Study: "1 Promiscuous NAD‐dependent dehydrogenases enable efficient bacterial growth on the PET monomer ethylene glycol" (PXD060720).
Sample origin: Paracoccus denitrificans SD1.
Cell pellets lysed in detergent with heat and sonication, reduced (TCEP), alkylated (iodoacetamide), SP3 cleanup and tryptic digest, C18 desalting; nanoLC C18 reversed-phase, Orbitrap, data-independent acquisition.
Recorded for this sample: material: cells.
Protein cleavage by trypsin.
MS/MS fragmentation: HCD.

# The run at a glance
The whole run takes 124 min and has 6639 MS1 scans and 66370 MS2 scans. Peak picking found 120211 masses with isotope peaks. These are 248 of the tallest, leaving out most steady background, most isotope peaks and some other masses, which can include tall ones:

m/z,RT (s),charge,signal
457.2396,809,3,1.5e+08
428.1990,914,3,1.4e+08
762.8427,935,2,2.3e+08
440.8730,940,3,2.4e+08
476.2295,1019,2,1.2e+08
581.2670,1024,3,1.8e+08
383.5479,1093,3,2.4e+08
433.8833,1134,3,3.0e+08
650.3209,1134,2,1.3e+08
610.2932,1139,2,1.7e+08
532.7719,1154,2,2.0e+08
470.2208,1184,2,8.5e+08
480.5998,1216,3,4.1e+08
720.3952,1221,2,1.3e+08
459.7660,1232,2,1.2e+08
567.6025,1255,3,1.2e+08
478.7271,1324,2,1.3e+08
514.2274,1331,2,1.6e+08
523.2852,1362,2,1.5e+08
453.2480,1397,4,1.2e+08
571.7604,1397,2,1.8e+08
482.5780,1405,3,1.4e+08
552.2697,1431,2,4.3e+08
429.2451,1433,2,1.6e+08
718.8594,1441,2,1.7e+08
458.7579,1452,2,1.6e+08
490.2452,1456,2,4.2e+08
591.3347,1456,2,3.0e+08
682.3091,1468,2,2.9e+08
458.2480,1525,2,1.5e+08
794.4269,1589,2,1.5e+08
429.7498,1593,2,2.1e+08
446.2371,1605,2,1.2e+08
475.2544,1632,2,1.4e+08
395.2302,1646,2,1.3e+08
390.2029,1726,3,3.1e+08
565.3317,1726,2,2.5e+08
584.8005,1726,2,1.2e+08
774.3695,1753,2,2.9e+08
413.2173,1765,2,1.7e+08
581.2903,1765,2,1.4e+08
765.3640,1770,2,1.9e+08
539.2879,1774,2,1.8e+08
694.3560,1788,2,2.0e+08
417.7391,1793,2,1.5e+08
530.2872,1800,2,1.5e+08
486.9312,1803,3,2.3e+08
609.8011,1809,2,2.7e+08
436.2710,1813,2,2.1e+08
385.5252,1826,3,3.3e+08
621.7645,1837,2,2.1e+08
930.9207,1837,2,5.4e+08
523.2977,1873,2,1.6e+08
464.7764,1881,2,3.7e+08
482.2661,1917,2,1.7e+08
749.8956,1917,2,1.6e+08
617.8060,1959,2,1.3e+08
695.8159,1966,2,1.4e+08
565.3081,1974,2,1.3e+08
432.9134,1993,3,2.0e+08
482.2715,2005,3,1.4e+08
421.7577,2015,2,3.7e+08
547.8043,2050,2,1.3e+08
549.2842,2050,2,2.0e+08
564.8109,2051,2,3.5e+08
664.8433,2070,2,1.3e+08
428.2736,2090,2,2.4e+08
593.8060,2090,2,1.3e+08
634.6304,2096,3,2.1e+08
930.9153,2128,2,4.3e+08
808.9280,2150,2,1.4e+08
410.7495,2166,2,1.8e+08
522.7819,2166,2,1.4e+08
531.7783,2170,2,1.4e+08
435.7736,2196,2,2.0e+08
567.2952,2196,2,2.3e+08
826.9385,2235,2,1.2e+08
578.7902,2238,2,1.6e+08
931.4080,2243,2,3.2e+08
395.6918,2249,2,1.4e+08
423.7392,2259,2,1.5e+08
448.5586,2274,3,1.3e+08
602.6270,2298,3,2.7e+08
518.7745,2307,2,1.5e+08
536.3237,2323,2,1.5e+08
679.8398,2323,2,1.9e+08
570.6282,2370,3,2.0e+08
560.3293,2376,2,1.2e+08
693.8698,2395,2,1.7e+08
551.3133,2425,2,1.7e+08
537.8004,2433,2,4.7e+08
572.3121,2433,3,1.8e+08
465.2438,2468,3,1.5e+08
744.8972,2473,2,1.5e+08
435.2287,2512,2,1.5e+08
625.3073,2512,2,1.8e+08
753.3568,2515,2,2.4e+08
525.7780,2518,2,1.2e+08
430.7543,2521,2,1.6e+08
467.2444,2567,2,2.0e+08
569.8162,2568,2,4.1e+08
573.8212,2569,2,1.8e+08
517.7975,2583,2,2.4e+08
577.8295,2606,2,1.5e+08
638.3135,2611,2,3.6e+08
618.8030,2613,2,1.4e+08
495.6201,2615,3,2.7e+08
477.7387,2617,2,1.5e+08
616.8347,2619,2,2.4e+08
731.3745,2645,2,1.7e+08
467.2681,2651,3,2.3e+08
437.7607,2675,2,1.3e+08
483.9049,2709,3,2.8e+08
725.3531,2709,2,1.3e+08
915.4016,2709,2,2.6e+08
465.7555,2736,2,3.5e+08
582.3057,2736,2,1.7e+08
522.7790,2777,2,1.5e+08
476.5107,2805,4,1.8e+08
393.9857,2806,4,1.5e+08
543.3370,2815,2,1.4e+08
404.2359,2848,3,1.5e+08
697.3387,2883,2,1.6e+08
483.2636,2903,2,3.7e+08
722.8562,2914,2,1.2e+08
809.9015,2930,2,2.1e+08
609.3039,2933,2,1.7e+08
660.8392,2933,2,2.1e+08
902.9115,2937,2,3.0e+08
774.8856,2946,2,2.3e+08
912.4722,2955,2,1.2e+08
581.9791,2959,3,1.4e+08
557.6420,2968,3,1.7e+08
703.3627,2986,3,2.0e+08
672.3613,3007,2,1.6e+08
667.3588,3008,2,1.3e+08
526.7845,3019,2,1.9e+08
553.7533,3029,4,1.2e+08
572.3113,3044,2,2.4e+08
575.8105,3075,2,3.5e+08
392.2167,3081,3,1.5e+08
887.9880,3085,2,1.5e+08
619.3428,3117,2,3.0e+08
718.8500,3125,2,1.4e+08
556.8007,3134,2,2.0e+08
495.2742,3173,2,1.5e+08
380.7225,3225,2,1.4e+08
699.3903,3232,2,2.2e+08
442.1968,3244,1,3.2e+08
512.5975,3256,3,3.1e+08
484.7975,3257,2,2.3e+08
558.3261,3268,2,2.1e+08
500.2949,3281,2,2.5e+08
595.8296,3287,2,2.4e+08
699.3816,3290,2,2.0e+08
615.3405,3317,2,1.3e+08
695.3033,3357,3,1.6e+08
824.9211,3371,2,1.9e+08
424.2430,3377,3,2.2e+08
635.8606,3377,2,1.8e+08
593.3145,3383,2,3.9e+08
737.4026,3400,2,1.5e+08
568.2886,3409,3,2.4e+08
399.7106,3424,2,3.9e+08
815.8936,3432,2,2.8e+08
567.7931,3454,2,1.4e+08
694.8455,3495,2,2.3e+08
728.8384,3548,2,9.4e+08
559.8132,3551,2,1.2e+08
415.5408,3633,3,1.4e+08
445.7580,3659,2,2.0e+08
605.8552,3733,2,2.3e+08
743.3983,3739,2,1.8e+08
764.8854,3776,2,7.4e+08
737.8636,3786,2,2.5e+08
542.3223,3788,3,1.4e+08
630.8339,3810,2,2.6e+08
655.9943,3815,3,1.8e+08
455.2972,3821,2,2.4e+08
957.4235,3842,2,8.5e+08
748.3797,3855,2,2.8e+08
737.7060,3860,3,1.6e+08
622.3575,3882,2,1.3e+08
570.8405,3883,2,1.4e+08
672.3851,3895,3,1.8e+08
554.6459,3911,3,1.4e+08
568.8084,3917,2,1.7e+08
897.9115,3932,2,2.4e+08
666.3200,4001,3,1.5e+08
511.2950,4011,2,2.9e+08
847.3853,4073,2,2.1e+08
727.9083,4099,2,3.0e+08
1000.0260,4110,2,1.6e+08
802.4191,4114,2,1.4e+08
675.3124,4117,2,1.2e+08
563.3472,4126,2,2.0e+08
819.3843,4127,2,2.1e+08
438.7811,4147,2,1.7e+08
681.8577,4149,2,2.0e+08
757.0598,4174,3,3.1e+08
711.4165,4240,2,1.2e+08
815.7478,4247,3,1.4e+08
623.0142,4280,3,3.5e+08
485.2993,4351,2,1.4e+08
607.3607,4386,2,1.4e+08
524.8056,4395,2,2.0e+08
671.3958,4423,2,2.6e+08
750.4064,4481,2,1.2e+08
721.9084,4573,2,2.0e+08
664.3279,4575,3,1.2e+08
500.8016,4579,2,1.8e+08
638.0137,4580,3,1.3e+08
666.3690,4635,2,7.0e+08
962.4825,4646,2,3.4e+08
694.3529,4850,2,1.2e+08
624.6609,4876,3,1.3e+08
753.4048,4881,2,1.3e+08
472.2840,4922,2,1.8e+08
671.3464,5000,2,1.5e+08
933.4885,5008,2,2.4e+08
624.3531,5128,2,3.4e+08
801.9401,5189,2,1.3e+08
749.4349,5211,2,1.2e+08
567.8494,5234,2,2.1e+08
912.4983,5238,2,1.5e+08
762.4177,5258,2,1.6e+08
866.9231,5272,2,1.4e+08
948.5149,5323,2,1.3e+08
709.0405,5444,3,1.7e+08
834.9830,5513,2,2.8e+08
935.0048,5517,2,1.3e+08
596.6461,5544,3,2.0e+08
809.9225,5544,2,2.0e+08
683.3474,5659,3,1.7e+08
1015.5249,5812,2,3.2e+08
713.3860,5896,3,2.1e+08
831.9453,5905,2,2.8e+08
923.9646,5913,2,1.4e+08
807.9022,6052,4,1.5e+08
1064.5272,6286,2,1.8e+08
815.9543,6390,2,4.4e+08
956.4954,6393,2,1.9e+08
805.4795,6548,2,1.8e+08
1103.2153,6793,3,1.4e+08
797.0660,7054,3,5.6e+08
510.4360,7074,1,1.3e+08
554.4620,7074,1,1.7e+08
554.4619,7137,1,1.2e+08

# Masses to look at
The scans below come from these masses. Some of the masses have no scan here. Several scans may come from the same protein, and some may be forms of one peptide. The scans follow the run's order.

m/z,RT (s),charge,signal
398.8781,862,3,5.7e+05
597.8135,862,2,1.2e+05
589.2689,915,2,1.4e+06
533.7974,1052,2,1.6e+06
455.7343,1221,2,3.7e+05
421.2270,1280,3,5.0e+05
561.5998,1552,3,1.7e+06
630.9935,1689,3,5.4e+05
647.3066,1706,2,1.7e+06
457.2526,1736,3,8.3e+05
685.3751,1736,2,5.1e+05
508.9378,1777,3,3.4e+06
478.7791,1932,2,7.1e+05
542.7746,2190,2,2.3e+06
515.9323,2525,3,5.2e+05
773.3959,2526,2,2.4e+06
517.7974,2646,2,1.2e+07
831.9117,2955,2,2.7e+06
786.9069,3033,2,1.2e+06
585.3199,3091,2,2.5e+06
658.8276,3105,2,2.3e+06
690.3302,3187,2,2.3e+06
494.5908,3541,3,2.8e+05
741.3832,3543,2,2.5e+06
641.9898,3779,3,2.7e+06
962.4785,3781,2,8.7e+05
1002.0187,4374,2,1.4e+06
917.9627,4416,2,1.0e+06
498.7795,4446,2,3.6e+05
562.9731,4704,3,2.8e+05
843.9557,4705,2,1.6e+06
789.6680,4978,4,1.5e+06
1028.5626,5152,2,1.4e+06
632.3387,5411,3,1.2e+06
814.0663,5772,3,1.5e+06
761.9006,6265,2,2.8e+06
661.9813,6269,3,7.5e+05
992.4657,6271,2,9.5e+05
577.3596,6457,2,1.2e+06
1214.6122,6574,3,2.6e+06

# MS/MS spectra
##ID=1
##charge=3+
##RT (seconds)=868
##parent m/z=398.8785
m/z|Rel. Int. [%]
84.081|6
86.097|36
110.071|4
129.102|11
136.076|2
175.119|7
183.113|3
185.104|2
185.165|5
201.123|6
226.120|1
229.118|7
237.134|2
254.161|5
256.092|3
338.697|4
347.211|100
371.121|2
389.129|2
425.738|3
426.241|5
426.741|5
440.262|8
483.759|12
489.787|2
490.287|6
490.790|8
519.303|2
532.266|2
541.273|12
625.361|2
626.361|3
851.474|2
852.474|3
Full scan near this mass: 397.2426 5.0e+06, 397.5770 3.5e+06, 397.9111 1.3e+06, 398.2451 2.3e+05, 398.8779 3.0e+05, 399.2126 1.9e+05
What each peak is:
imm(L/I) 86.097
y1 175.119
a2 201.123
b2 229.118
internal PR 254.161
y6-NH3^2+ 338.697
y6^2+ 347.211
internal DGTD 389.129
y4 440.262
y9^2+ 483.759
internal PRPPA 519.303
y10-H2O^2+ 532.266
y10^2+ 541.273
Proposed sequence: LDGTDPRPPAR [0.99]
From: 5-bromo-4-chloroindolyl phosphate hydrolysis protein (Pden_0535, A1AZF3)

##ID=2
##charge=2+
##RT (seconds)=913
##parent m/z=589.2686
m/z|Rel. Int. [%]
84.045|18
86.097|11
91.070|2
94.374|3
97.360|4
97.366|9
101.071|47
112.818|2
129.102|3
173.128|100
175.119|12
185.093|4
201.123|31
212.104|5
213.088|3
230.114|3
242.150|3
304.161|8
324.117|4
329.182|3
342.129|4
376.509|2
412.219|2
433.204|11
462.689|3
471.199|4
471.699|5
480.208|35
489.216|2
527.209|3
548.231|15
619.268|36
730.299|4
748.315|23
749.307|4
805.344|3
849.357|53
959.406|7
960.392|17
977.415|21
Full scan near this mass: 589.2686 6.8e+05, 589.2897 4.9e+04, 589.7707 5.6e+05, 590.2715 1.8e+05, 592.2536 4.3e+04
What each peak is:
imm(E-H2O) 84.045
imm(L/I) 86.097
imm(Q) 101.071
a2 173.128
y1 175.119
b2 201.123
internal QT-H2O 212.104
internal QT 230.114
internal LQ 242.150
y2 304.161
b3 329.182
b4-H2O 412.219
y3 433.204
y8-H2O^2+ 480.208
y8^2+ 489.216
y4 548.231
y5 619.268
y6-H2O 730.299
y6 748.315
y7 849.357
y8-H2O 959.406
y8-NH3 960.392
y8 977.415
Proposed sequence: SLQTEADEER [0.99]
From: Outer membrane chaperone Skp (OmpH) (Pden_4000, A1B972)

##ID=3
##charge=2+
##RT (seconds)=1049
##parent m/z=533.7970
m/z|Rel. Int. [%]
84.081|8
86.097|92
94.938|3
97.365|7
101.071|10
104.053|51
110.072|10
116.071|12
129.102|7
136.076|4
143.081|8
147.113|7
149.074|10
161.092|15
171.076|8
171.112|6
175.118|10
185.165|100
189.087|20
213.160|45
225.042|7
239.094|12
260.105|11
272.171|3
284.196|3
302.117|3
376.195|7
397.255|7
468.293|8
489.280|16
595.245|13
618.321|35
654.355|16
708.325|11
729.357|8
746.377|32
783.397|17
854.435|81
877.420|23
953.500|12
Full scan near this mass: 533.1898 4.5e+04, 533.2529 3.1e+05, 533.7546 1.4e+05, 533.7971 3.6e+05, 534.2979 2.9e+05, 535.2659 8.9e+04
What each peak is:
imm(K-NH3) 84.081
imm(L/I) 86.097
imm(H) 110.072
y1-H2O 129.102
y1 147.113
internal VA 171.112
a2 185.165
b2 213.160
b3 284.196
y3 397.255
y4 468.293
y6 654.355
y7 783.397
y8 854.435
y9 953.500
Proposed sequence: IVAEGEAHLK [0.99]
From: 5-bromo-4-chloroindolyl phosphate hydrolysis protein (Pden_0535, A1AZF3)

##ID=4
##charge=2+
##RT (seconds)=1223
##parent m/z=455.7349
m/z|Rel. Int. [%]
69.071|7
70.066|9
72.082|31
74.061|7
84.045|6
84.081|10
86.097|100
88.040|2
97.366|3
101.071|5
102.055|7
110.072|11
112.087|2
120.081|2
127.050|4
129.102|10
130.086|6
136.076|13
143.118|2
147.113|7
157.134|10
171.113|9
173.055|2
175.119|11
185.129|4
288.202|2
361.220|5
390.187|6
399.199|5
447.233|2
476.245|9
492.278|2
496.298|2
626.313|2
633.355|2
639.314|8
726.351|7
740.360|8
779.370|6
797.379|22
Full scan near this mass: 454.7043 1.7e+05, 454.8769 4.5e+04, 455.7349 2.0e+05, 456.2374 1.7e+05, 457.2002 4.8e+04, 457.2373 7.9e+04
What each peak is:
imm(V) 72.082
imm(T) 74.061
imm(L/I) 86.097
imm(D) 88.040
imm(R-NH3) 112.087
imm(Y) 136.076
a2 143.118
b2 171.113
y1 175.119
y3 361.220
y7-H2O^2+ 390.187
y7^2+ 399.199
y4 476.245
y5 639.314
y6 740.360
y7-H2O 779.370
y7 797.379
Proposed sequence: IGTYDVSR [0.99]
From: Periplasmic iron-binding protein (Pden_0309, A1AYS9)

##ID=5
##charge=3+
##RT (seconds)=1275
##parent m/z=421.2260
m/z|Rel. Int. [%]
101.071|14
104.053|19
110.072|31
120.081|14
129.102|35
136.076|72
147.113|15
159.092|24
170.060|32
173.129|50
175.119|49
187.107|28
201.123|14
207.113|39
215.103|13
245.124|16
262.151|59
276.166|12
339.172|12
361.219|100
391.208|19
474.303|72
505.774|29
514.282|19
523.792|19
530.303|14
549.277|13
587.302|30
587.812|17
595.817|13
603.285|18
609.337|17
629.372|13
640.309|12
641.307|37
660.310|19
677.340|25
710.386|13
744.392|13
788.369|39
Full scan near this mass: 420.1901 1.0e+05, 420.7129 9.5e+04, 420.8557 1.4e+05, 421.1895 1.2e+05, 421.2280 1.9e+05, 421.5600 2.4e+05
What each peak is:
imm(Q) 101.071
imm(Y) 136.076
y1 175.119
internal VS 187.107
a2 207.113
y2-NH3 245.124
y2 262.151
y3 361.219
b3 391.208
y4 474.303
y9-NH3^2+ 505.774
y9^2+ 514.282
y10-NH3^2+ 587.302
y10^2+ 595.817
b5 603.285
b6 660.310
b7 788.369
Proposed sequence: AYRPDGQLVSR [0.99]
From: 5-oxoprolinase subunit A (pxpA, A1AYU0)

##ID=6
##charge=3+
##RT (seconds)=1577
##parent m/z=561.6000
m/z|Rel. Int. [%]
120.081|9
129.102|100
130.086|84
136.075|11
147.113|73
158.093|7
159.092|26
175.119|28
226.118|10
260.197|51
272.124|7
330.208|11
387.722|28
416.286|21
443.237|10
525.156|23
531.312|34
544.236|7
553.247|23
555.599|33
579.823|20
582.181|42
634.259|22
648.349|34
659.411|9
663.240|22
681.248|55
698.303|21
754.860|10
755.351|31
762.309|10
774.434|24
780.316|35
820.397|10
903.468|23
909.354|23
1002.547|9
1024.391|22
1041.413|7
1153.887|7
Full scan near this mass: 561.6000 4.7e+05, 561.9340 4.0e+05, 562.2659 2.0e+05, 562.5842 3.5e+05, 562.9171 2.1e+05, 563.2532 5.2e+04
What each peak is: -
Proposed sequence: unidentified

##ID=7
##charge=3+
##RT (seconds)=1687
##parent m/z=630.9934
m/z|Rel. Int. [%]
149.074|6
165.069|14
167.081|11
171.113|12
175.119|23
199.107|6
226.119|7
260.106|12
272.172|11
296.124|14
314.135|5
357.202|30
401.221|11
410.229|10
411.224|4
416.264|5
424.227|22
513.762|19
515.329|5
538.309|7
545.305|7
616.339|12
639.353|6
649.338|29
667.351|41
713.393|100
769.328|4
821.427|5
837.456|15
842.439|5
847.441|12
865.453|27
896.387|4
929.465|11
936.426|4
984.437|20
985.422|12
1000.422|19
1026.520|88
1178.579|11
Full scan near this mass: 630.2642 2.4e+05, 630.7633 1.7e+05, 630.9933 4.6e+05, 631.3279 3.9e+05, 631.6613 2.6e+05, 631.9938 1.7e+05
What each peak is:
internal PT-CO 171.113
y1 175.119
internal PT 199.107
internal PQ 226.119
internal PSE-H2O 296.124
internal PSE 314.135
y6^2+ 357.202
internal PAEL 411.224
y3 416.264
b4-H2O 424.227
y9^2+ 513.762
y4 545.305
y5 616.339
a6 639.353
b6-H2O 649.338
b6 667.351
y6 713.393
a8 837.456
y7 842.439
b8-H2O 847.441
b8 865.453
y8 929.465
y9 1026.520
b11 1178.579
Proposed sequence: EGVRPQPTPSEPAELQR [0.99]
From: 5-bromo-4-chloroindolyl phosphate hydrolysis protein (Pden_0535, A1AZF3)

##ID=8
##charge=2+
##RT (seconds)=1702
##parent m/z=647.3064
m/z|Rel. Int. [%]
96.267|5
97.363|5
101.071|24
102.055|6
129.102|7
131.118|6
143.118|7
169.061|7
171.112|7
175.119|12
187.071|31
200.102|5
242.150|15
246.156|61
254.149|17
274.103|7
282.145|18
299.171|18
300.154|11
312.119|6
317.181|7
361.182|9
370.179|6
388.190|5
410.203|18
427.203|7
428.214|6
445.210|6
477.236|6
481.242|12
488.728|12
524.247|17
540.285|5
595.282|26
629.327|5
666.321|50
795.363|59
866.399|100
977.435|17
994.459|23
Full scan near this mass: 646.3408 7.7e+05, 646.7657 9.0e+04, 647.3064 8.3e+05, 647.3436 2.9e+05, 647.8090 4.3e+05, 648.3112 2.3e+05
What each peak is:
imm(Q) 101.071
a1 102.055
internal GL-CO 143.118
b2-H2O 169.061
internal GL 171.112
y1 175.119
b2 187.071
internal QA 200.102
internal LQ 242.150
y2 246.156
b3-H2O 282.145
internal GLQ 299.171
b3 300.154
y3 361.182
b4-H2O 410.203
b4 428.214
b5-H2O 481.242
y9-H2O^2+ 488.728
y4 524.247
y5 595.282
y6 666.321
y7 795.363
y8 866.399
y9-NH3 977.435
y9 994.459
Proposed sequence: EGLQAEAAYDAR [0.99]
From: 5-bromo-4-chloroindolyl phosphate hydrolysis protein (Pden_0535, A1AZF3)

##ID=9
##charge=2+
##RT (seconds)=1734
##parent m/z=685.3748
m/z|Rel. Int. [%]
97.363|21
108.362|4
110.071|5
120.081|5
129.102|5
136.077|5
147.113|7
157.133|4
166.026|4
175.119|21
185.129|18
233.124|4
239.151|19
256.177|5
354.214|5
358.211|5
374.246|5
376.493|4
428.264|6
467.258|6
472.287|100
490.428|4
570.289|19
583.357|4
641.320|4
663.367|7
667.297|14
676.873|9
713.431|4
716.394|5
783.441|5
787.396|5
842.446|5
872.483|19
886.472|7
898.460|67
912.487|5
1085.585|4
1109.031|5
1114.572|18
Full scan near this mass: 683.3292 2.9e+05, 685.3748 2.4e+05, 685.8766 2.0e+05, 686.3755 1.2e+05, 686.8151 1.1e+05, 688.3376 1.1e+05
What each peak is:
y1 175.119
b2-NH3 239.151
b2 256.177
y3-NH3 354.214
b4-NH3 467.258
y4 472.287
y5-NH3 570.289
b5 583.357
precursor-NH3^2+ 676.873
b7 783.441
y7 787.396
y8 886.472
b8 898.460
y10 1114.572
Proposed sequence: VRVEVAEDTPVR [0.99]
From: Mammalian cell entry related domain protein (Pden_2315, A1B4G2)

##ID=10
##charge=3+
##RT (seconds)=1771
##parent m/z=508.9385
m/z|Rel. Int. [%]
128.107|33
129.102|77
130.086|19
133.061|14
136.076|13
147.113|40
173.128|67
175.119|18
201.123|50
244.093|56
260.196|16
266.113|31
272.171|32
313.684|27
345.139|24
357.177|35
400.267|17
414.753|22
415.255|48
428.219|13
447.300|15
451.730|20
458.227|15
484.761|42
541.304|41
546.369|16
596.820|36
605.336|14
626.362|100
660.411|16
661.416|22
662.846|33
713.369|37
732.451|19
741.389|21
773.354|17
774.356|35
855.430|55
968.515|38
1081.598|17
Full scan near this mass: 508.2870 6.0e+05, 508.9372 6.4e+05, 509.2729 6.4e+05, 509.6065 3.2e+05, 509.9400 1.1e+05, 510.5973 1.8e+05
What each peak is:
a2 173.128
y1 175.119
b2 201.123
internal DQ 244.093
y2 272.171
y5^2+ 313.684
internal TDQ 345.139
internal DQL 357.177
y3 400.267
y7^2+ 428.219
internal TDQL 458.227
y8^2+ 484.761
y9^2+ 541.304
y10-NH3^2+ 596.820
y10^2+ 605.336
y5 626.362
y11^2+ 662.846
y12^2+ 713.369
y6 741.389
y7 855.430
y8 968.515
y9 1081.598
Proposed sequence: VTDQLLNDPEKPR [0.99]
From: BstA-like C-terminal domain-containing protein (Pden_2054, A1B3Q2)

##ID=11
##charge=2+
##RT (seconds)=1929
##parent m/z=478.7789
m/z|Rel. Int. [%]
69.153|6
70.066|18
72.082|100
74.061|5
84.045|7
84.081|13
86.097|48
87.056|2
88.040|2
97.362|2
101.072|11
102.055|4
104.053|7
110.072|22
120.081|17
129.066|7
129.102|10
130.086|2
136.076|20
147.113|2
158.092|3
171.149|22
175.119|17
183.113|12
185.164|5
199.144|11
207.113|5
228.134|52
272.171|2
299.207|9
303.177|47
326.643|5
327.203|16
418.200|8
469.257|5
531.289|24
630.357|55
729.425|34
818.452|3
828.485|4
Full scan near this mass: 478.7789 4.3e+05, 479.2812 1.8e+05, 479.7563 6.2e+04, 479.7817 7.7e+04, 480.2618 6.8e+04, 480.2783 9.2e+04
What each peak is:
imm(V) 72.082
imm(Q-NH3) 84.045
imm(L/I) 86.097
imm(D) 88.040
a2 101.072
b2 129.066
y1-NH3 158.092
internal VV-CO 171.149
y1 175.119
internal VV 199.144
b3 228.134
a4 299.207
y2 303.177
b4 327.203
y3 418.200
y4 531.289
y5 630.357
y6 729.425
Proposed sequence: GAVVVLDQR [0.99]
From: Outer membrane chaperone Skp (OmpH) (Pden_4000, A1B972)

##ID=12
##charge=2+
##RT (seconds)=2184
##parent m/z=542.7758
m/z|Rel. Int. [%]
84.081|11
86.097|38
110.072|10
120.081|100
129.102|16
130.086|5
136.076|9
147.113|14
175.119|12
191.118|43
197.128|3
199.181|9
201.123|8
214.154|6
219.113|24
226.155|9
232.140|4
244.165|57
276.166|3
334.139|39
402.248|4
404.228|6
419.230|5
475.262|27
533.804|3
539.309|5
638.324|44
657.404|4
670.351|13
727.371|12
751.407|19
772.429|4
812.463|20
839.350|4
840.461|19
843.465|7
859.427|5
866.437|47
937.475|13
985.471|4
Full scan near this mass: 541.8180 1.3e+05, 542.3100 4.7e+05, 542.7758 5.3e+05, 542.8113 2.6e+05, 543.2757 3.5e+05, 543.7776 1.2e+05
What each peak is:
imm(L/I) 86.097
imm(F) 120.081
imm(Y) 136.076
y1 175.119
a2 191.118
b2 219.113
y2 276.166
b3 334.139
y3 404.228
y4 475.262
y5 638.324
y6 751.407
y7 866.437
y8 937.475
Proposed sequence: FADLYAQTR [0.99]
From: 5-bromo-4-chloroindolyl phosphate hydrolysis protein (Pden_0535, A1AZF3)

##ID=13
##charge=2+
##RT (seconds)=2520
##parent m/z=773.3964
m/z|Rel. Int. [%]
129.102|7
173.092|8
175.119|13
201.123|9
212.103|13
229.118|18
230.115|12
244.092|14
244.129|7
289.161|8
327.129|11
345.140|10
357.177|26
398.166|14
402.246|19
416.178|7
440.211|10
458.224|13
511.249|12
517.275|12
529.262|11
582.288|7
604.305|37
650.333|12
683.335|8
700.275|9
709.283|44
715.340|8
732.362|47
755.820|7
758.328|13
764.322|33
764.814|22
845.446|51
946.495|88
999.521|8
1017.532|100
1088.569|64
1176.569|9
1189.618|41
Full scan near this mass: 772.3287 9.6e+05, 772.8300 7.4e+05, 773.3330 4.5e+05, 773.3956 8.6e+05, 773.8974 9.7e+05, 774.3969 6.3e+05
What each peak is:
internal TA 173.092
y1 175.119
a2 201.123
internal QT-H2O 212.103
b2 229.118
internal QT 230.115
internal DQ 244.092
internal TAA 244.129
y2 289.161
internal DQT-H2O 327.129
internal DQT 345.140
b3 357.177
y3 402.246
internal DQTA 416.178
b4-H2O 440.211
b4 458.224
b5-H2O 511.249
y4 517.275
b5 529.262
b6-H2O 582.288
y5 604.305
y12-H2O^2+ 650.333
b7-H2O 683.335
y6-NH3 715.340
y6 732.362
y7 845.446
y8 946.495
y9-H2O 999.521
y9 1017.532
y10 1088.569
y11 1189.618
Proposed sequence: LDQTAATLQSDLNR [0.99]
From: Mammalian cell entry related domain protein (Pden_2315, A1B4G2)

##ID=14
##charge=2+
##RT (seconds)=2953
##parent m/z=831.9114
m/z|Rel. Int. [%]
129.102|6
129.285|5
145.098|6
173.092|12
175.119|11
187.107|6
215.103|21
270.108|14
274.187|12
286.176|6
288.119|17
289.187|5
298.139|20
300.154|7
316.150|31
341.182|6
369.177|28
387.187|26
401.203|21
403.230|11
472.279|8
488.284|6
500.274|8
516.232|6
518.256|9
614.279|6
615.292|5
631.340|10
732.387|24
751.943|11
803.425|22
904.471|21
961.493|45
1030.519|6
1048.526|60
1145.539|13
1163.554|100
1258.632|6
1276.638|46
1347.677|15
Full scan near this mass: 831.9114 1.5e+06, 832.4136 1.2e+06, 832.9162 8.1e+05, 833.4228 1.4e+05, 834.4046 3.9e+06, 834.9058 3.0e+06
What each peak is:
internal TA-CO 145.098
internal TA 173.092
y1 175.119
a2 187.107
b2 215.103
internal DTA-H2O 270.108
y2 274.187
internal TAL 286.176
internal DTA 288.119
b3-H2O 298.139
internal ALD 300.154
b3 316.150
b4-H2O 369.177
b4 387.187
internal DTAL 401.203
y3 403.230
a5 472.279
b5 500.274
y4 518.256
b6 615.292
y5 631.340
y6 732.387
y7 803.425
y8 904.471
y9 961.493
y10-H2O 1030.519
y10 1048.526
y11-H2O 1145.539
y11 1163.554
y12-H2O 1258.632
y12 1276.638
y13 1347.677
Proposed sequence: VDTALDSGTATLDEVR [0.99]
From: Mammalian cell entry related domain protein (Pden_2315, A1B4G2)

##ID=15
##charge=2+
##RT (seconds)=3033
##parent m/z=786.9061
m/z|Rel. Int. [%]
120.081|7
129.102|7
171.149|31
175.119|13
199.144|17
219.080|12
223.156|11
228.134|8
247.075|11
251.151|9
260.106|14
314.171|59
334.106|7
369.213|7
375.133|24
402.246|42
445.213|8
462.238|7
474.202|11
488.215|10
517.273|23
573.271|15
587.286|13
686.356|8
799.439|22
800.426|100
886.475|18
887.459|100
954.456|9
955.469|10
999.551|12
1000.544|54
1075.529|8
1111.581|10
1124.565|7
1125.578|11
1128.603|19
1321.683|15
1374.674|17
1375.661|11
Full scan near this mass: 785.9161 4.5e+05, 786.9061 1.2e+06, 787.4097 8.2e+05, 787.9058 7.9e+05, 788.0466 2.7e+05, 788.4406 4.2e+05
What each peak is:
a2 171.149
y1 175.119
b2 199.144
internal DM-CO 219.080
internal GAV 228.134
internal DM 247.075
internal MQ 260.106
b3 314.171
internal DMQ 375.133
y4 402.246
b4 445.213
internal VDMQ 474.202
internal DMQL 488.215
y5 517.273
b5 573.271
b6 686.356
y8 800.426
y9 887.459
y10 1000.544
y11-NH3 1111.581
y11 1128.603
y13 1374.674
Proposed sequence: VVDMQLSPSVN[Deamidated]GAVR [0.99]
From: Mammalian cell entry related domain protein (Pden_2315, A1B4G2)

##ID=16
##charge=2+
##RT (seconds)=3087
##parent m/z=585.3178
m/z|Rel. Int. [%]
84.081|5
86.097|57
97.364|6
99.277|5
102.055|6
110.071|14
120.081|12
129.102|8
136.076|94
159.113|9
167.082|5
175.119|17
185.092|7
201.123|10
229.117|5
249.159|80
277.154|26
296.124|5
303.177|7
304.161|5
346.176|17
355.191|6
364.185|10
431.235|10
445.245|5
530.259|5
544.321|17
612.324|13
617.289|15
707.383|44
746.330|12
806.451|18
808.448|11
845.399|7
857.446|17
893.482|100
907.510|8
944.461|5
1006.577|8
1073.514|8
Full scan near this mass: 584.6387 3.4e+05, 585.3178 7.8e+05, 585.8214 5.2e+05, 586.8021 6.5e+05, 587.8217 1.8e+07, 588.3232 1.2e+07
What each peak is:
imm(L/I) 86.097
imm(Y) 136.076
y1 175.119
internal LS 201.123
a2 249.159
b2 277.154
y3 303.177
b3-H2O 346.176
b3 364.185
y4 431.235
b4-H2O 445.245
y5 544.321
y6 707.383
y7 806.451
y8 893.482
y9 1006.577
Proposed sequence: YLSVYLQGAR [0.99]
From: 5-bromo-4-chloroindolyl phosphate hydrolysis protein (Pden_0535, A1AZF3)

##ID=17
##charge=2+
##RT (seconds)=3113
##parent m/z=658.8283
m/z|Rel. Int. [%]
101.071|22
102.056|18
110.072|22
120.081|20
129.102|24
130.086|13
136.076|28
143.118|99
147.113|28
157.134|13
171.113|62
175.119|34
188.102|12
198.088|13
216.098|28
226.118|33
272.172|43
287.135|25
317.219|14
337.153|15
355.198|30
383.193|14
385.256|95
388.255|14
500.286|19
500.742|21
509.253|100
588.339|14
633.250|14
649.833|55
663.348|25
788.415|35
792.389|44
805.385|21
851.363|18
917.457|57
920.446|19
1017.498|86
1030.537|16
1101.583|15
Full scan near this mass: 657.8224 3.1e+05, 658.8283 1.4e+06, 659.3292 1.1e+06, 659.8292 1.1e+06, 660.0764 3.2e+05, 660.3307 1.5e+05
What each peak is:
imm(Q) 101.071
imm(E) 102.056
imm(Y) 136.076
a2 143.118
b2 171.113
y1 175.119
internal PQ 226.118
y3 385.256
y4 500.286
y8-NH3^2+ 500.742
y8^2+ 509.253
internal PQEYD 633.250
y5 663.348
y6 792.389
y7 920.446
y8 1017.498
Proposed sequence: GIEPQEYDPLR [0.99]
From: Peptidase inhibitor I78 family protein (Pden_2623, A1B5B6)
Probable co-eluting peptide: QSAIEEAAEAAVK [z=2] - y1 147.113, b2 216.098, b3 287.135, y3 317.219, y4 388.255, y6 588.339, y8 788.415, y9 917.457, y10 1030.537, y11 1101.583

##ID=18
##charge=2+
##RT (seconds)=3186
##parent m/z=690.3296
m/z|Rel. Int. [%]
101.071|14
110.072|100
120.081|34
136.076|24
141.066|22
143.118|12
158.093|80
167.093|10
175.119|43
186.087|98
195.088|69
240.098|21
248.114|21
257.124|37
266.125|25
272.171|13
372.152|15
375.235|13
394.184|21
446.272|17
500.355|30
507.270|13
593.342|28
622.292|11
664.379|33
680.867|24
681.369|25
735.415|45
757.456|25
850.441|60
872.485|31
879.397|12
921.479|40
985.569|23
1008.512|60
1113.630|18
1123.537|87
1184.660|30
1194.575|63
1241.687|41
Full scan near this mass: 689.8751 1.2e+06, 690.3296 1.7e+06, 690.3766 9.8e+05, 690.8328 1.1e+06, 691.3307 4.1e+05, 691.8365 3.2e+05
What each peak is:
imm(F) 120.081
a2 158.093
y1 175.119
b2 186.087
b3-NH3 240.098
b3 257.124
b4 372.152
y3 375.235
y4 446.272
y5 593.342
y6 664.379
y7 735.415
y8 850.441
y9 921.479
y10 1008.512
y11 1123.537
y12 1194.575
Proposed sequence: NAADSADAAFASLR [0.99]
From: Mammalian cell entry related domain protein (Pden_2315, A1B4G2)
Probable co-eluting peptide: HGAQIDAADLVIR [z=2] - b2 195.088, b3 266.125, b4 394.184, y4 500.355, b5 507.270, b6 622.292, y7 757.456, y8 872.485, b9 879.397, y9 985.569, y10 1113.630, y11 1184.660, y12 1241.687

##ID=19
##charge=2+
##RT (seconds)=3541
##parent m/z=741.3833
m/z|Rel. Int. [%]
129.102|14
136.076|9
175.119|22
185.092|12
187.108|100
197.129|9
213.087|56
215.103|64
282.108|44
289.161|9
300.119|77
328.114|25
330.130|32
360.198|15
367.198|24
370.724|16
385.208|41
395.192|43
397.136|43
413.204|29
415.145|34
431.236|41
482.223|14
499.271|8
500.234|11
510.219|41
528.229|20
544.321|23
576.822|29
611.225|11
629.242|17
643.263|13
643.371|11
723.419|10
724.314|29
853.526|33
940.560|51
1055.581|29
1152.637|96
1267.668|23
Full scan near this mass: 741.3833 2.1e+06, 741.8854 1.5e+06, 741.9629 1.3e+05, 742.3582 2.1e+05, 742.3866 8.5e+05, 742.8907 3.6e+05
What each peak is:
y1 175.119
internal DP-CO 185.092
a2 187.108
internal PV 197.129
internal DP 213.087
b2 215.103
internal PDS-H2O 282.108
y2 289.161
internal PDS 300.119
internal DPD 328.114
b3 330.130
y3 360.198
y7^2+ 370.724
internal PDSI 413.204
internal DPDS 415.145
y4 431.236
y5 544.321
y11^2+ 576.822
b6 629.242
y7-NH3 723.419
b7-H2O 724.314
y8 853.526
y9 940.560
y10 1055.581
y11 1152.637
y12 1267.668
Proposed sequence: DVDPDSIPVIAANR [0.99]
From: Mammalian cell entry related domain protein (Pden_2315, A1B4G2)

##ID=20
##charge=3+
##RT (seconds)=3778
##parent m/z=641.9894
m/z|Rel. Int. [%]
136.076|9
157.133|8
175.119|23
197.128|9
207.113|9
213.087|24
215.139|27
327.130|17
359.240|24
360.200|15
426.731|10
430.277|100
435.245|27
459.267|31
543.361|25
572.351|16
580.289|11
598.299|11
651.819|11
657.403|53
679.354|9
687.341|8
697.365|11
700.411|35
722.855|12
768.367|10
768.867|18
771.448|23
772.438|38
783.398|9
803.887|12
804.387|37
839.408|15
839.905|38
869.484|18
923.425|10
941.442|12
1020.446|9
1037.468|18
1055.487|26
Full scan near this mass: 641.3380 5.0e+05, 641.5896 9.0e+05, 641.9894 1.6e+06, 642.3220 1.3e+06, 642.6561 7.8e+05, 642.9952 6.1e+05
What each peak is:
y1 175.119
internal PD 213.087
a2 215.139
internal DNP 327.130
y3 359.240
y8-NH3^2+ 426.731
y4 430.277
y8^2+ 435.245
y5 543.361
b5-H2O 580.289
b5 598.299
y6 657.403
b6-H2O 679.354
b6 697.365
y7 772.438
y8 869.484
b8-H2O 923.425
b8 941.442
b9-H2O 1037.468
b9 1055.487
Proposed sequence: ELFAHVEDNPDNIAALR [0.99]
From: 5-bromo-4-chloroindolyl phosphate hydrolysis protein (Pden_0535, A1AZF3)
Probable co-eluting peptide: AYPTHYPPHITEQAAIAGALVQGR [z=4] - y3 360.200, y4 459.267, y5 572.351, y7 700.411, y8 771.448

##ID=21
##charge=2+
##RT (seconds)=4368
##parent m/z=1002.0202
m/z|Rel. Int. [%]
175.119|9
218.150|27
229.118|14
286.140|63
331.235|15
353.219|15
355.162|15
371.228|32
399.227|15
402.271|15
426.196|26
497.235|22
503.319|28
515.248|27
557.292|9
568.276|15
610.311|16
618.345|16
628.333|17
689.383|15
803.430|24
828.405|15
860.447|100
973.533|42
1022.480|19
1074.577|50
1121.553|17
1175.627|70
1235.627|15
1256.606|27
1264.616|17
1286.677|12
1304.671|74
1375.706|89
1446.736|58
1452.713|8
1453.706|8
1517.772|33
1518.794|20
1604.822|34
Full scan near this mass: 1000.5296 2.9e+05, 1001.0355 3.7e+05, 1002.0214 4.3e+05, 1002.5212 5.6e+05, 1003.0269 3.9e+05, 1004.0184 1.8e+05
What each peak is:
y2 218.150
b2 229.118
b3 286.140
y3 331.235
a4 371.228
b4 399.227
y4 402.271
y5 503.319
b6 557.292
y6 618.345
b7 628.333
y7 689.383
y8 803.430
b9 828.405
y9 860.447
y10 973.533
y11 1074.577
y12 1175.627
y13 1304.671
y14 1375.706
y15 1446.736
y16 1517.772
y17 1604.822
Proposed sequence: LDGLSAAAETTLGNADTALAK [0.99]
From: Mammalian cell entry related domain protein (Pden_2315, A1B4G2)

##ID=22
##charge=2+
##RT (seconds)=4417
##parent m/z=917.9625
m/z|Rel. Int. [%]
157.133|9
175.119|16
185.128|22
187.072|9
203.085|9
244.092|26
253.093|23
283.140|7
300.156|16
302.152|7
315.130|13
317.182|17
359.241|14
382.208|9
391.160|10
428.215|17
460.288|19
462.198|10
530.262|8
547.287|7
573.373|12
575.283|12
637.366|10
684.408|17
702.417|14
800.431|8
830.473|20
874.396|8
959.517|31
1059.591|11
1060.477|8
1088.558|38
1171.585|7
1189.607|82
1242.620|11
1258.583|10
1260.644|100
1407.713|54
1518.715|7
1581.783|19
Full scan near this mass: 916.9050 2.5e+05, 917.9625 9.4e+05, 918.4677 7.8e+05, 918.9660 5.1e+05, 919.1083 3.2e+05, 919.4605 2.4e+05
What each peak is:
a2 157.133
y1 175.119
b2 185.128
internal AD 187.072
internal DQ 244.092
b3 300.156
internal ADQ 315.130
y3 359.241
internal DQF 391.160
b4 428.215
y4 460.288
internal ADQF 462.198
a5 547.287
y5 573.373
b5 575.283
y6-H2O 684.408
y6 702.417
y7 830.473
y8 959.517
y9 1088.558
y10 1189.607
y11 1260.644
y12 1407.713
Proposed sequence: LADQFATEEQELTALR [0.99]
From: Outer membrane chaperone Skp (OmpH) (Pden_4000, A1B972)

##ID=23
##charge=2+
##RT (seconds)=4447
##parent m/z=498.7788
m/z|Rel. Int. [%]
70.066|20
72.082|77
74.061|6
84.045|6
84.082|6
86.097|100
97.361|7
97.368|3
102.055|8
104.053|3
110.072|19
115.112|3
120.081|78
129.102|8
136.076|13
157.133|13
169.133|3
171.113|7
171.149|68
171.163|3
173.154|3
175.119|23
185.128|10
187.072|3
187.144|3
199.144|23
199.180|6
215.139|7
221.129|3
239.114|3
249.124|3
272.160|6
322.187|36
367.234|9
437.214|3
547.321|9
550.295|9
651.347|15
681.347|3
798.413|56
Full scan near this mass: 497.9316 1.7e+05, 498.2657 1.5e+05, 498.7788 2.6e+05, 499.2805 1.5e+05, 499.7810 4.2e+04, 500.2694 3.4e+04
What each peak is:
imm(V) 72.082
imm(T) 74.061
imm(L/I) 86.097
imm(F) 120.081
a2 171.149
y1 175.119
internal TI-CO 187.144
b2 199.144
internal TI 215.139
internal FT-CO 221.129
internal FT 249.124
y2 322.187
y3 437.214
y4 550.295
y5 651.347
y6 798.413
Proposed sequence: VVFTIDFR [0.99]
From: Amidase, hydantoinase/carbamoylase family (Pden_1113, A1B127)

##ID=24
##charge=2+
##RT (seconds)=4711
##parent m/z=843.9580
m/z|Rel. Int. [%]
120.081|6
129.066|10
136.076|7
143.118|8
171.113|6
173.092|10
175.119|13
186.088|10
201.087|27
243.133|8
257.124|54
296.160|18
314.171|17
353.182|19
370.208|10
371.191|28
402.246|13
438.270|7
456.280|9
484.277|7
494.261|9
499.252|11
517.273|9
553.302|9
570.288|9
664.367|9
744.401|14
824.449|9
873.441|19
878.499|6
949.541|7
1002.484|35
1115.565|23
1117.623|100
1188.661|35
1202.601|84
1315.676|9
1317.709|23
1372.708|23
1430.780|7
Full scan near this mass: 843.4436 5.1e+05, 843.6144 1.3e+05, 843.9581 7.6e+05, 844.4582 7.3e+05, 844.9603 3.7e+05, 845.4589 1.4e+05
What each peak is:
imm(F) 120.081
b2 129.066
internal AV-CO 143.118
internal AV 171.113
internal AT 173.092
internal GQ 186.088
internal EA 201.087
internal LE 243.133
b3 257.124
internal LEA-H2O 296.160
internal LEA 314.171
b4-NH3 353.182
b4 370.208
internal QLE 371.191
y4 494.261
b5 499.252
b6 570.288
y6 664.367
y8 878.499
y9 949.541
y11 1117.623
y12 1188.661
y13 1317.709
y14 1430.780
Proposed sequence: AGQLEAPAATIAVEAFK [0.99]
From: BstA-like C-terminal domain-containing protein (Pden_2054, A1B3Q2)

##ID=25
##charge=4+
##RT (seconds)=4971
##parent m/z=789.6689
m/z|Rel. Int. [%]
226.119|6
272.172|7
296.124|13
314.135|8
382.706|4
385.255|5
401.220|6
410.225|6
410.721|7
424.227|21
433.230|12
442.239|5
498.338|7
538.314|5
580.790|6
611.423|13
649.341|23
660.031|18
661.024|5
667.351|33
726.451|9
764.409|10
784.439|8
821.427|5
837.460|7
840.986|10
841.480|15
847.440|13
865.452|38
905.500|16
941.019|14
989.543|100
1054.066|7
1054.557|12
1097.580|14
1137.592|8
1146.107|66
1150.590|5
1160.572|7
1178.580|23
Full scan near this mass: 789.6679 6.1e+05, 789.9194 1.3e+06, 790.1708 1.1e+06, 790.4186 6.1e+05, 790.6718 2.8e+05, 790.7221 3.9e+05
Relative to scan 7, this peptide measures about 1264.69 Da heavier. The peaks in common include that scan's b6, b8 and b11. Moved by the same mass, divided by the ion's charge: scan 7's y6^2+ to 989.543 (y17^2+ here), y9^2+ to 1146.107 (y20^2+ here).
What each peak is:
internal PQ 226.119
y2 272.172
internal PSE-H2O 296.124
internal PSE 314.135
b7^2+ 382.706
y3 385.255
b4-H2O 424.227
b8^2+ 433.230
b4 442.239
y4 498.338
b11-H2O^2+ 580.790
y5 611.423
b6-H2O 649.341
y17^3+ 660.031
b6 667.351
y6 726.451
b7 764.409
y13^2+ 784.439
a8 837.460
y7 841.480
b8-H2O 847.440
b8 865.452
y15^2+ 905.500
y16^2+ 941.019
y17^2+ 989.543
y18^2+ 1054.066
y19^2+ 1097.580
y20-NH3^2+ 1137.592
y20^2+ 1146.107
a11 1150.590
b11-H2O 1160.572
b11 1178.580
Proposed sequence: EGVRPQPTPSEPAELQRPMTLDDLLIPR [0.99]
From: 5-bromo-4-chloroindolyl phosphate hydrolysis protein (Pden_0535, A1AZF3)

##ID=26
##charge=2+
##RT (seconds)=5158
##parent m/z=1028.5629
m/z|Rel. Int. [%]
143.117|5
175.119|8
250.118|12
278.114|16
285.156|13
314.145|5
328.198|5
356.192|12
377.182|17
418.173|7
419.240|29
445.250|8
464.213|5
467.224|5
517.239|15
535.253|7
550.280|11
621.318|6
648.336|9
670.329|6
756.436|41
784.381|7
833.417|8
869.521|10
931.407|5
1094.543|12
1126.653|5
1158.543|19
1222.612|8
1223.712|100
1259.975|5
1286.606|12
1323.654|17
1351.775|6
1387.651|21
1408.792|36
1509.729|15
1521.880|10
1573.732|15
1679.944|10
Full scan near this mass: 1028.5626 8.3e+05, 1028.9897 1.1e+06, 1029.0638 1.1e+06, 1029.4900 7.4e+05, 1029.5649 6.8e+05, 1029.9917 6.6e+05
What each peak is:
y1 175.119
a2 250.118
b2 278.114
b3 377.182
y4 445.250
b4 464.213
b5-H2O 517.239
b5 535.253
b6 648.336
y7 756.436
b8 833.417
y8 869.521
y11 1126.653
y12 1223.712
y13 1351.775
y14 1408.792
y15 1521.880
y17 1679.944
Proposed sequence: NYVSALGQPGSIIPTLGVNR [0.99]
From: Peptidase inhibitor I78 family protein (Pden_2623, A1B5B6)
Probable co-eluting peptide: GLNAQWTQGGLM[Oxidation]YAMPFR [z=2] - b3 285.156, b4 356.192, y3 419.240, y4 550.280, y5 621.318, b6 670.329, y6 784.381, y10 1158.543, y11 1286.606, y12 1387.651, y13 1573.732

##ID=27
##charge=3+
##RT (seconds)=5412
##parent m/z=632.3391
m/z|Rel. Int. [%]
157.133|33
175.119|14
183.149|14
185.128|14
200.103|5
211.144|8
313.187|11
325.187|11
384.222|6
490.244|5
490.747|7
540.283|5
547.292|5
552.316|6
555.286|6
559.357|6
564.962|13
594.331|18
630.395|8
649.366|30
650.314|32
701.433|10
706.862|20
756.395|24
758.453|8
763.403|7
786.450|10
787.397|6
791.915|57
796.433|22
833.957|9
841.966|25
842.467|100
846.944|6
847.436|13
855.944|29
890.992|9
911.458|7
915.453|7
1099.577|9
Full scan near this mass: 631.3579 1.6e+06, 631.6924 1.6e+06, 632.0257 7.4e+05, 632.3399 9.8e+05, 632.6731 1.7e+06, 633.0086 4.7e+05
What each peak is: -
Proposed sequence: no peptide assigned

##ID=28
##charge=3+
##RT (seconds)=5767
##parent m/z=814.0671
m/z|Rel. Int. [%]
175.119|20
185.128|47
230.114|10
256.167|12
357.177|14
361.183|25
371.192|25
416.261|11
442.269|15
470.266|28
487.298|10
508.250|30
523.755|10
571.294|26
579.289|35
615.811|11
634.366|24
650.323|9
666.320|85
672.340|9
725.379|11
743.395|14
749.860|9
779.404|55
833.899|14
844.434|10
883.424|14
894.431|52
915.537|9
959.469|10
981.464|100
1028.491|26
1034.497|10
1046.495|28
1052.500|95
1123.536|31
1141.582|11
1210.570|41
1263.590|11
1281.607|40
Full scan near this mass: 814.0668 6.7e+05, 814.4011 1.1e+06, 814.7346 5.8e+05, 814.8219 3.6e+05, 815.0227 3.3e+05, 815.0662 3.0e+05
What each peak is:
y1 175.119
b2 185.128
internal ASA 230.114
b3 256.167
y3 361.183
b4 371.192
y4 508.250
y5 579.289
y6 666.320
b8-H2O 725.379
b8 743.395
y7 779.404
b9 844.434
y8 894.431
b10 959.469
y9 981.464
b11-H2O 1028.491
y10-H2O 1034.497
b11 1046.495
y10 1052.500
y11 1123.536
b12-H2O 1141.582
y12 1210.570
y13-H2O 1263.590
y13 1281.607
Proposed sequence: ALADVTTATDSIASAASDISAFGER [0.99]
From: Mammalian cell entry related domain protein (Pden_2315, A1B4G2)

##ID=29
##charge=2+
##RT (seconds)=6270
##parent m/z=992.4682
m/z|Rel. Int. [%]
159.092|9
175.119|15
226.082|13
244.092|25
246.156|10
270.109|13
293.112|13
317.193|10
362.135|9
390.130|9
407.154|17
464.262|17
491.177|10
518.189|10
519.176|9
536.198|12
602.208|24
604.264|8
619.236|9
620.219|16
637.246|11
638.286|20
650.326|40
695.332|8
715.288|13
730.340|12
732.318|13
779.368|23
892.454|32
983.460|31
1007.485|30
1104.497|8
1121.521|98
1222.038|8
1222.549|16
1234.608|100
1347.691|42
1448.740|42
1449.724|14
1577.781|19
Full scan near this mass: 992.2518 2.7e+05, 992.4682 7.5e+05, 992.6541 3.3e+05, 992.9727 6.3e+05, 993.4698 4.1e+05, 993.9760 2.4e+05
What each peak is:
y1 175.119
b2-H2O 226.082
b2 244.092
y2 246.156
internal YE 293.112
y3 317.193
b3-NH3 390.130
b3 407.154
y4 464.262
b4-H2O 518.189
b4-NH3 519.176
b4 536.198
b5-H2O 619.236
b5-NH3 620.219
b5 637.246
y6 650.326
b6-H2O 732.318
y7 779.368
y8 892.454
precursor-H2O^2+ 983.460
y9 1007.485
y10-NH3 1104.497
y10 1121.521
y11 1234.608
y12 1347.691
y13 1448.740
y14 1577.781
Proposed sequence: QDYETLLNDLEGEFAAR [0.99]
From: 5-bromo-4-chloroindolyl phosphate hydrolysis protein (Pden_0535, A1AZF3)

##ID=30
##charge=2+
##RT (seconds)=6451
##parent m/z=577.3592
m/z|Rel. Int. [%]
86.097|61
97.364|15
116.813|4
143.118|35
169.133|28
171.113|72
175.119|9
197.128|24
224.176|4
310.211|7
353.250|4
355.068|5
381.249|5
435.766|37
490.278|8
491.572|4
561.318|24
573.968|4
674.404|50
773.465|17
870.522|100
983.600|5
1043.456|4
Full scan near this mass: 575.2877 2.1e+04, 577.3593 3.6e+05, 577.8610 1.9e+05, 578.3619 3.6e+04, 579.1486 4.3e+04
What each peak is:
imm(L/I) 86.097
a2 143.118
internal PV-CO 169.133
b2 171.113
y1 175.119
internal PV 197.128
internal VLP 310.211
b4 381.249
y8^2+ 435.766
y4 490.278
y5 561.318
y6 674.404
y7 773.465
y8 870.522
y9 983.600
Proposed sequence: AVLPVLAALMR [0.99]
From: Outer membrane chaperone Skp (OmpH) (Pden_4000, A1B972)

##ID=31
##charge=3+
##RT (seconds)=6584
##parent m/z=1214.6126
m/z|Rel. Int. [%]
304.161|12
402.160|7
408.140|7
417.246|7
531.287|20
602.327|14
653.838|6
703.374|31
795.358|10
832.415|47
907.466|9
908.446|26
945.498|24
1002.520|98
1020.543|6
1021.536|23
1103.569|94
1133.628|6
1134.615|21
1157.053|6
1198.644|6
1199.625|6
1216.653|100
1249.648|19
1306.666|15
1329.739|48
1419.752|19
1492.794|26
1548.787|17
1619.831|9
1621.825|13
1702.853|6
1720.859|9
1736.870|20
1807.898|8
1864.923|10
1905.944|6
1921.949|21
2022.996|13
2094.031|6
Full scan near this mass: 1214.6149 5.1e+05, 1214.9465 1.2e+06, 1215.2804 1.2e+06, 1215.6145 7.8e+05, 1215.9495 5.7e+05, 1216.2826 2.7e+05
What each peak is: -
Proposed sequence: no reliable match
Part of the spectrum fits: GAEANHTLILIDGIEATGGADEYILTGLETANIER [z=3] - y2 304.161, y3 417.246, y4 531.287, y5 602.327, y6 703.374, y7 832.415, b9 907.466, y8 945.498, y9 1002.520, b10 1020.543, y10 1103.569, b11 1133.628, y11 1216.653, y12 1329.739, y13 1492.794, y15 1736.870, y16 1807.898, y17 1864.923, y18 1921.949, y19 2022.996, y20 2094.031

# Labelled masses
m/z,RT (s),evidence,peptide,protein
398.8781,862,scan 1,LDGTDPRPPAR,5-bromo-4-chloroindolyl phosphate hydrolysis protein (A1AZF3)
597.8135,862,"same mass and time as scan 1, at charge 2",LDGTDPRPPAR,5-bromo-4-chloroindolyl phosphate hydrolysis protein (A1AZF3)
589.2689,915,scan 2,SLQTEADEER,Outer membrane chaperone Skp (OmpH) (A1B972)
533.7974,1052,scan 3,IVAEGEAHLK,5-bromo-4-chloroindolyl phosphate hydrolysis protein (A1AZF3)
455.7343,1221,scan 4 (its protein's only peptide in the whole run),IGTYDVSR,Periplasmic iron-binding protein (A1AYS9) (rests on one peptide)
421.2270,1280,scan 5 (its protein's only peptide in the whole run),AYRPDGQLVSR,pxpA (rests on one peptide)
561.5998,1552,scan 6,unassigned,-
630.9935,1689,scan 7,EGVRPQPTPSEPAELQR,5-bromo-4-chloroindolyl phosphate hydrolysis protein (A1AZF3)
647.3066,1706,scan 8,EGLQAEAAYDAR,5-bromo-4-chloroindolyl phosphate hydrolysis protein (A1AZF3)
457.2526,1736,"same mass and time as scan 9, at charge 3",VRVEVAEDTPVR,Mammalian cell entry related domain protein (A1B4G2)
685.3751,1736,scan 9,VRVEVAEDTPVR,Mammalian cell entry related domain protein (A1B4G2)
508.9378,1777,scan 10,VTDQLLNDPEKPR,BstA-like C-terminal domain-containing protein (A1B3Q2)
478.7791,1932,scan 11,GAVVVLDQR,Outer membrane chaperone Skp (OmpH) (A1B972)
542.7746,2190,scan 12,FADLYAQTR,5-bromo-4-chloroindolyl phosphate hydrolysis protein (A1AZF3)
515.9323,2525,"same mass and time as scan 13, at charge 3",LDQTAATLQSDLNR,Mammalian cell entry related domain protein (A1B4G2)
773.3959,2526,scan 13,LDQTAATLQSDLNR,Mammalian cell entry related domain protein (A1B4G2)
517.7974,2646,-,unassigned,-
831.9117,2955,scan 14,VDTALDSGTATLDEVR,Mammalian cell entry related domain protein (A1B4G2)
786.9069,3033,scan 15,VVDMQLSPSVN[Deamidated]GAVR,Mammalian cell entry related domain protein (A1B4G2)
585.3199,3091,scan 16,YLSVYLQGAR,5-bromo-4-chloroindolyl phosphate hydrolysis protein (A1AZF3)
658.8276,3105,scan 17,GIEPQEYDPLR,Peptidase inhibitor I78 family protein (A1B5B6)
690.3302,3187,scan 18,NAADSADAAFASLR,Mammalian cell entry related domain protein (A1B4G2)
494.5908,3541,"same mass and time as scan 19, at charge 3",DVDPDSIPVIAANR,Mammalian cell entry related domain protein (A1B4G2)
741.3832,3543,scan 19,DVDPDSIPVIAANR,Mammalian cell entry related domain protein (A1B4G2)
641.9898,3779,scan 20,ELFAHVEDNPDNIAALR,5-bromo-4-chloroindolyl phosphate hydrolysis protein (A1AZF3)
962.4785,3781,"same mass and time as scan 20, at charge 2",ELFAHVEDNPDNIAALR,5-bromo-4-chloroindolyl phosphate hydrolysis protein (A1AZF3)
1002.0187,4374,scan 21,LDGLSAAAETTLGNADTALAK,Mammalian cell entry related domain protein (A1B4G2)
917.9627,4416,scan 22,LADQFATEEQELTALR,Outer membrane chaperone Skp (OmpH) (A1B972)
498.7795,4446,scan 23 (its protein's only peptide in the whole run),VVFTIDFR,"Amidase, hydantoinase/carbamoylase family (A1B127) (rests on one peptide)"
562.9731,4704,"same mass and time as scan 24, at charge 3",AGQLEAPAATIAVEAFK,BstA-like C-terminal domain-containing protein (A1B3Q2)
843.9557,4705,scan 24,AGQLEAPAATIAVEAFK,BstA-like C-terminal domain-containing protein (A1B3Q2)
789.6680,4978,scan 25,EGVRPQPTPSEPAELQRPMTLDDLLIPR,5-bromo-4-chloroindolyl phosphate hydrolysis protein (A1AZF3)
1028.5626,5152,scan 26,NYVSALGQPGSIIPTLGVNR,Peptidase inhibitor I78 family protein (A1B5B6)
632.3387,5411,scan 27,unassigned,-
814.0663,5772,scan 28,ALADVTTATDSIASAASDISAFGER,Mammalian cell entry related domain protein (A1B4G2)
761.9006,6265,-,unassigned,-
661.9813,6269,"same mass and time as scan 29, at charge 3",QDYETLLNDLEGEFAAR,5-bromo-4-chloroindolyl phosphate hydrolysis protein (A1AZF3)
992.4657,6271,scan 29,QDYETLLNDLEGEFAAR,5-bromo-4-chloroindolyl phosphate hydrolysis protein (A1AZF3)
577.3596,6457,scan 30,AVLPVLAALMR,Outer membrane chaperone Skp (OmpH) (A1B972)
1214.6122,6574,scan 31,unassigned,-

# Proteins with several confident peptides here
- Scans 1, 3, 7, 8, 12, 16, 20, 25 and 29: 9 peptides of 5-bromo-4-chloroindolyl phosphate hydrolysis protein (Pden_0535, A1AZF3). These scans cover residues 15-25, 80-91, 165-174, 201-217, 219-228, 234-242, 248-264 and 290-317 of its 324 residues.
- Scans 2, 11, 22 and 30: 4 peptides of Outer membrane chaperone Skp (OmpH) (Pden_4000, A1B972). These scans cover residues 98-113, 145-154, 160-170 and 173-181 of its 259 residues.
- Scans 9, 13, 14, 15, 18, 19, 21 and 28: 8 peptides of Mammalian cell entry related domain protein (Pden_2315, A1B4G2). These scans cover residues 66-92, 124-137, 190-235, 243-258, 272-285 and 360-373 of its 433 residues.
- Scans 10 and 24: 2 peptides of BstA-like C-terminal domain-containing protein (Pden_2054, A1B3Q2). These scans cover residues 60-72 and 283-299 of its 307 residues.
- Scans 17 and 26: 2 peptides of Peptidase inhibitor I78 family protein (Pden_2623, A1B5B6). These scans cover residues 75-94 and 103-113 of its 130 residues.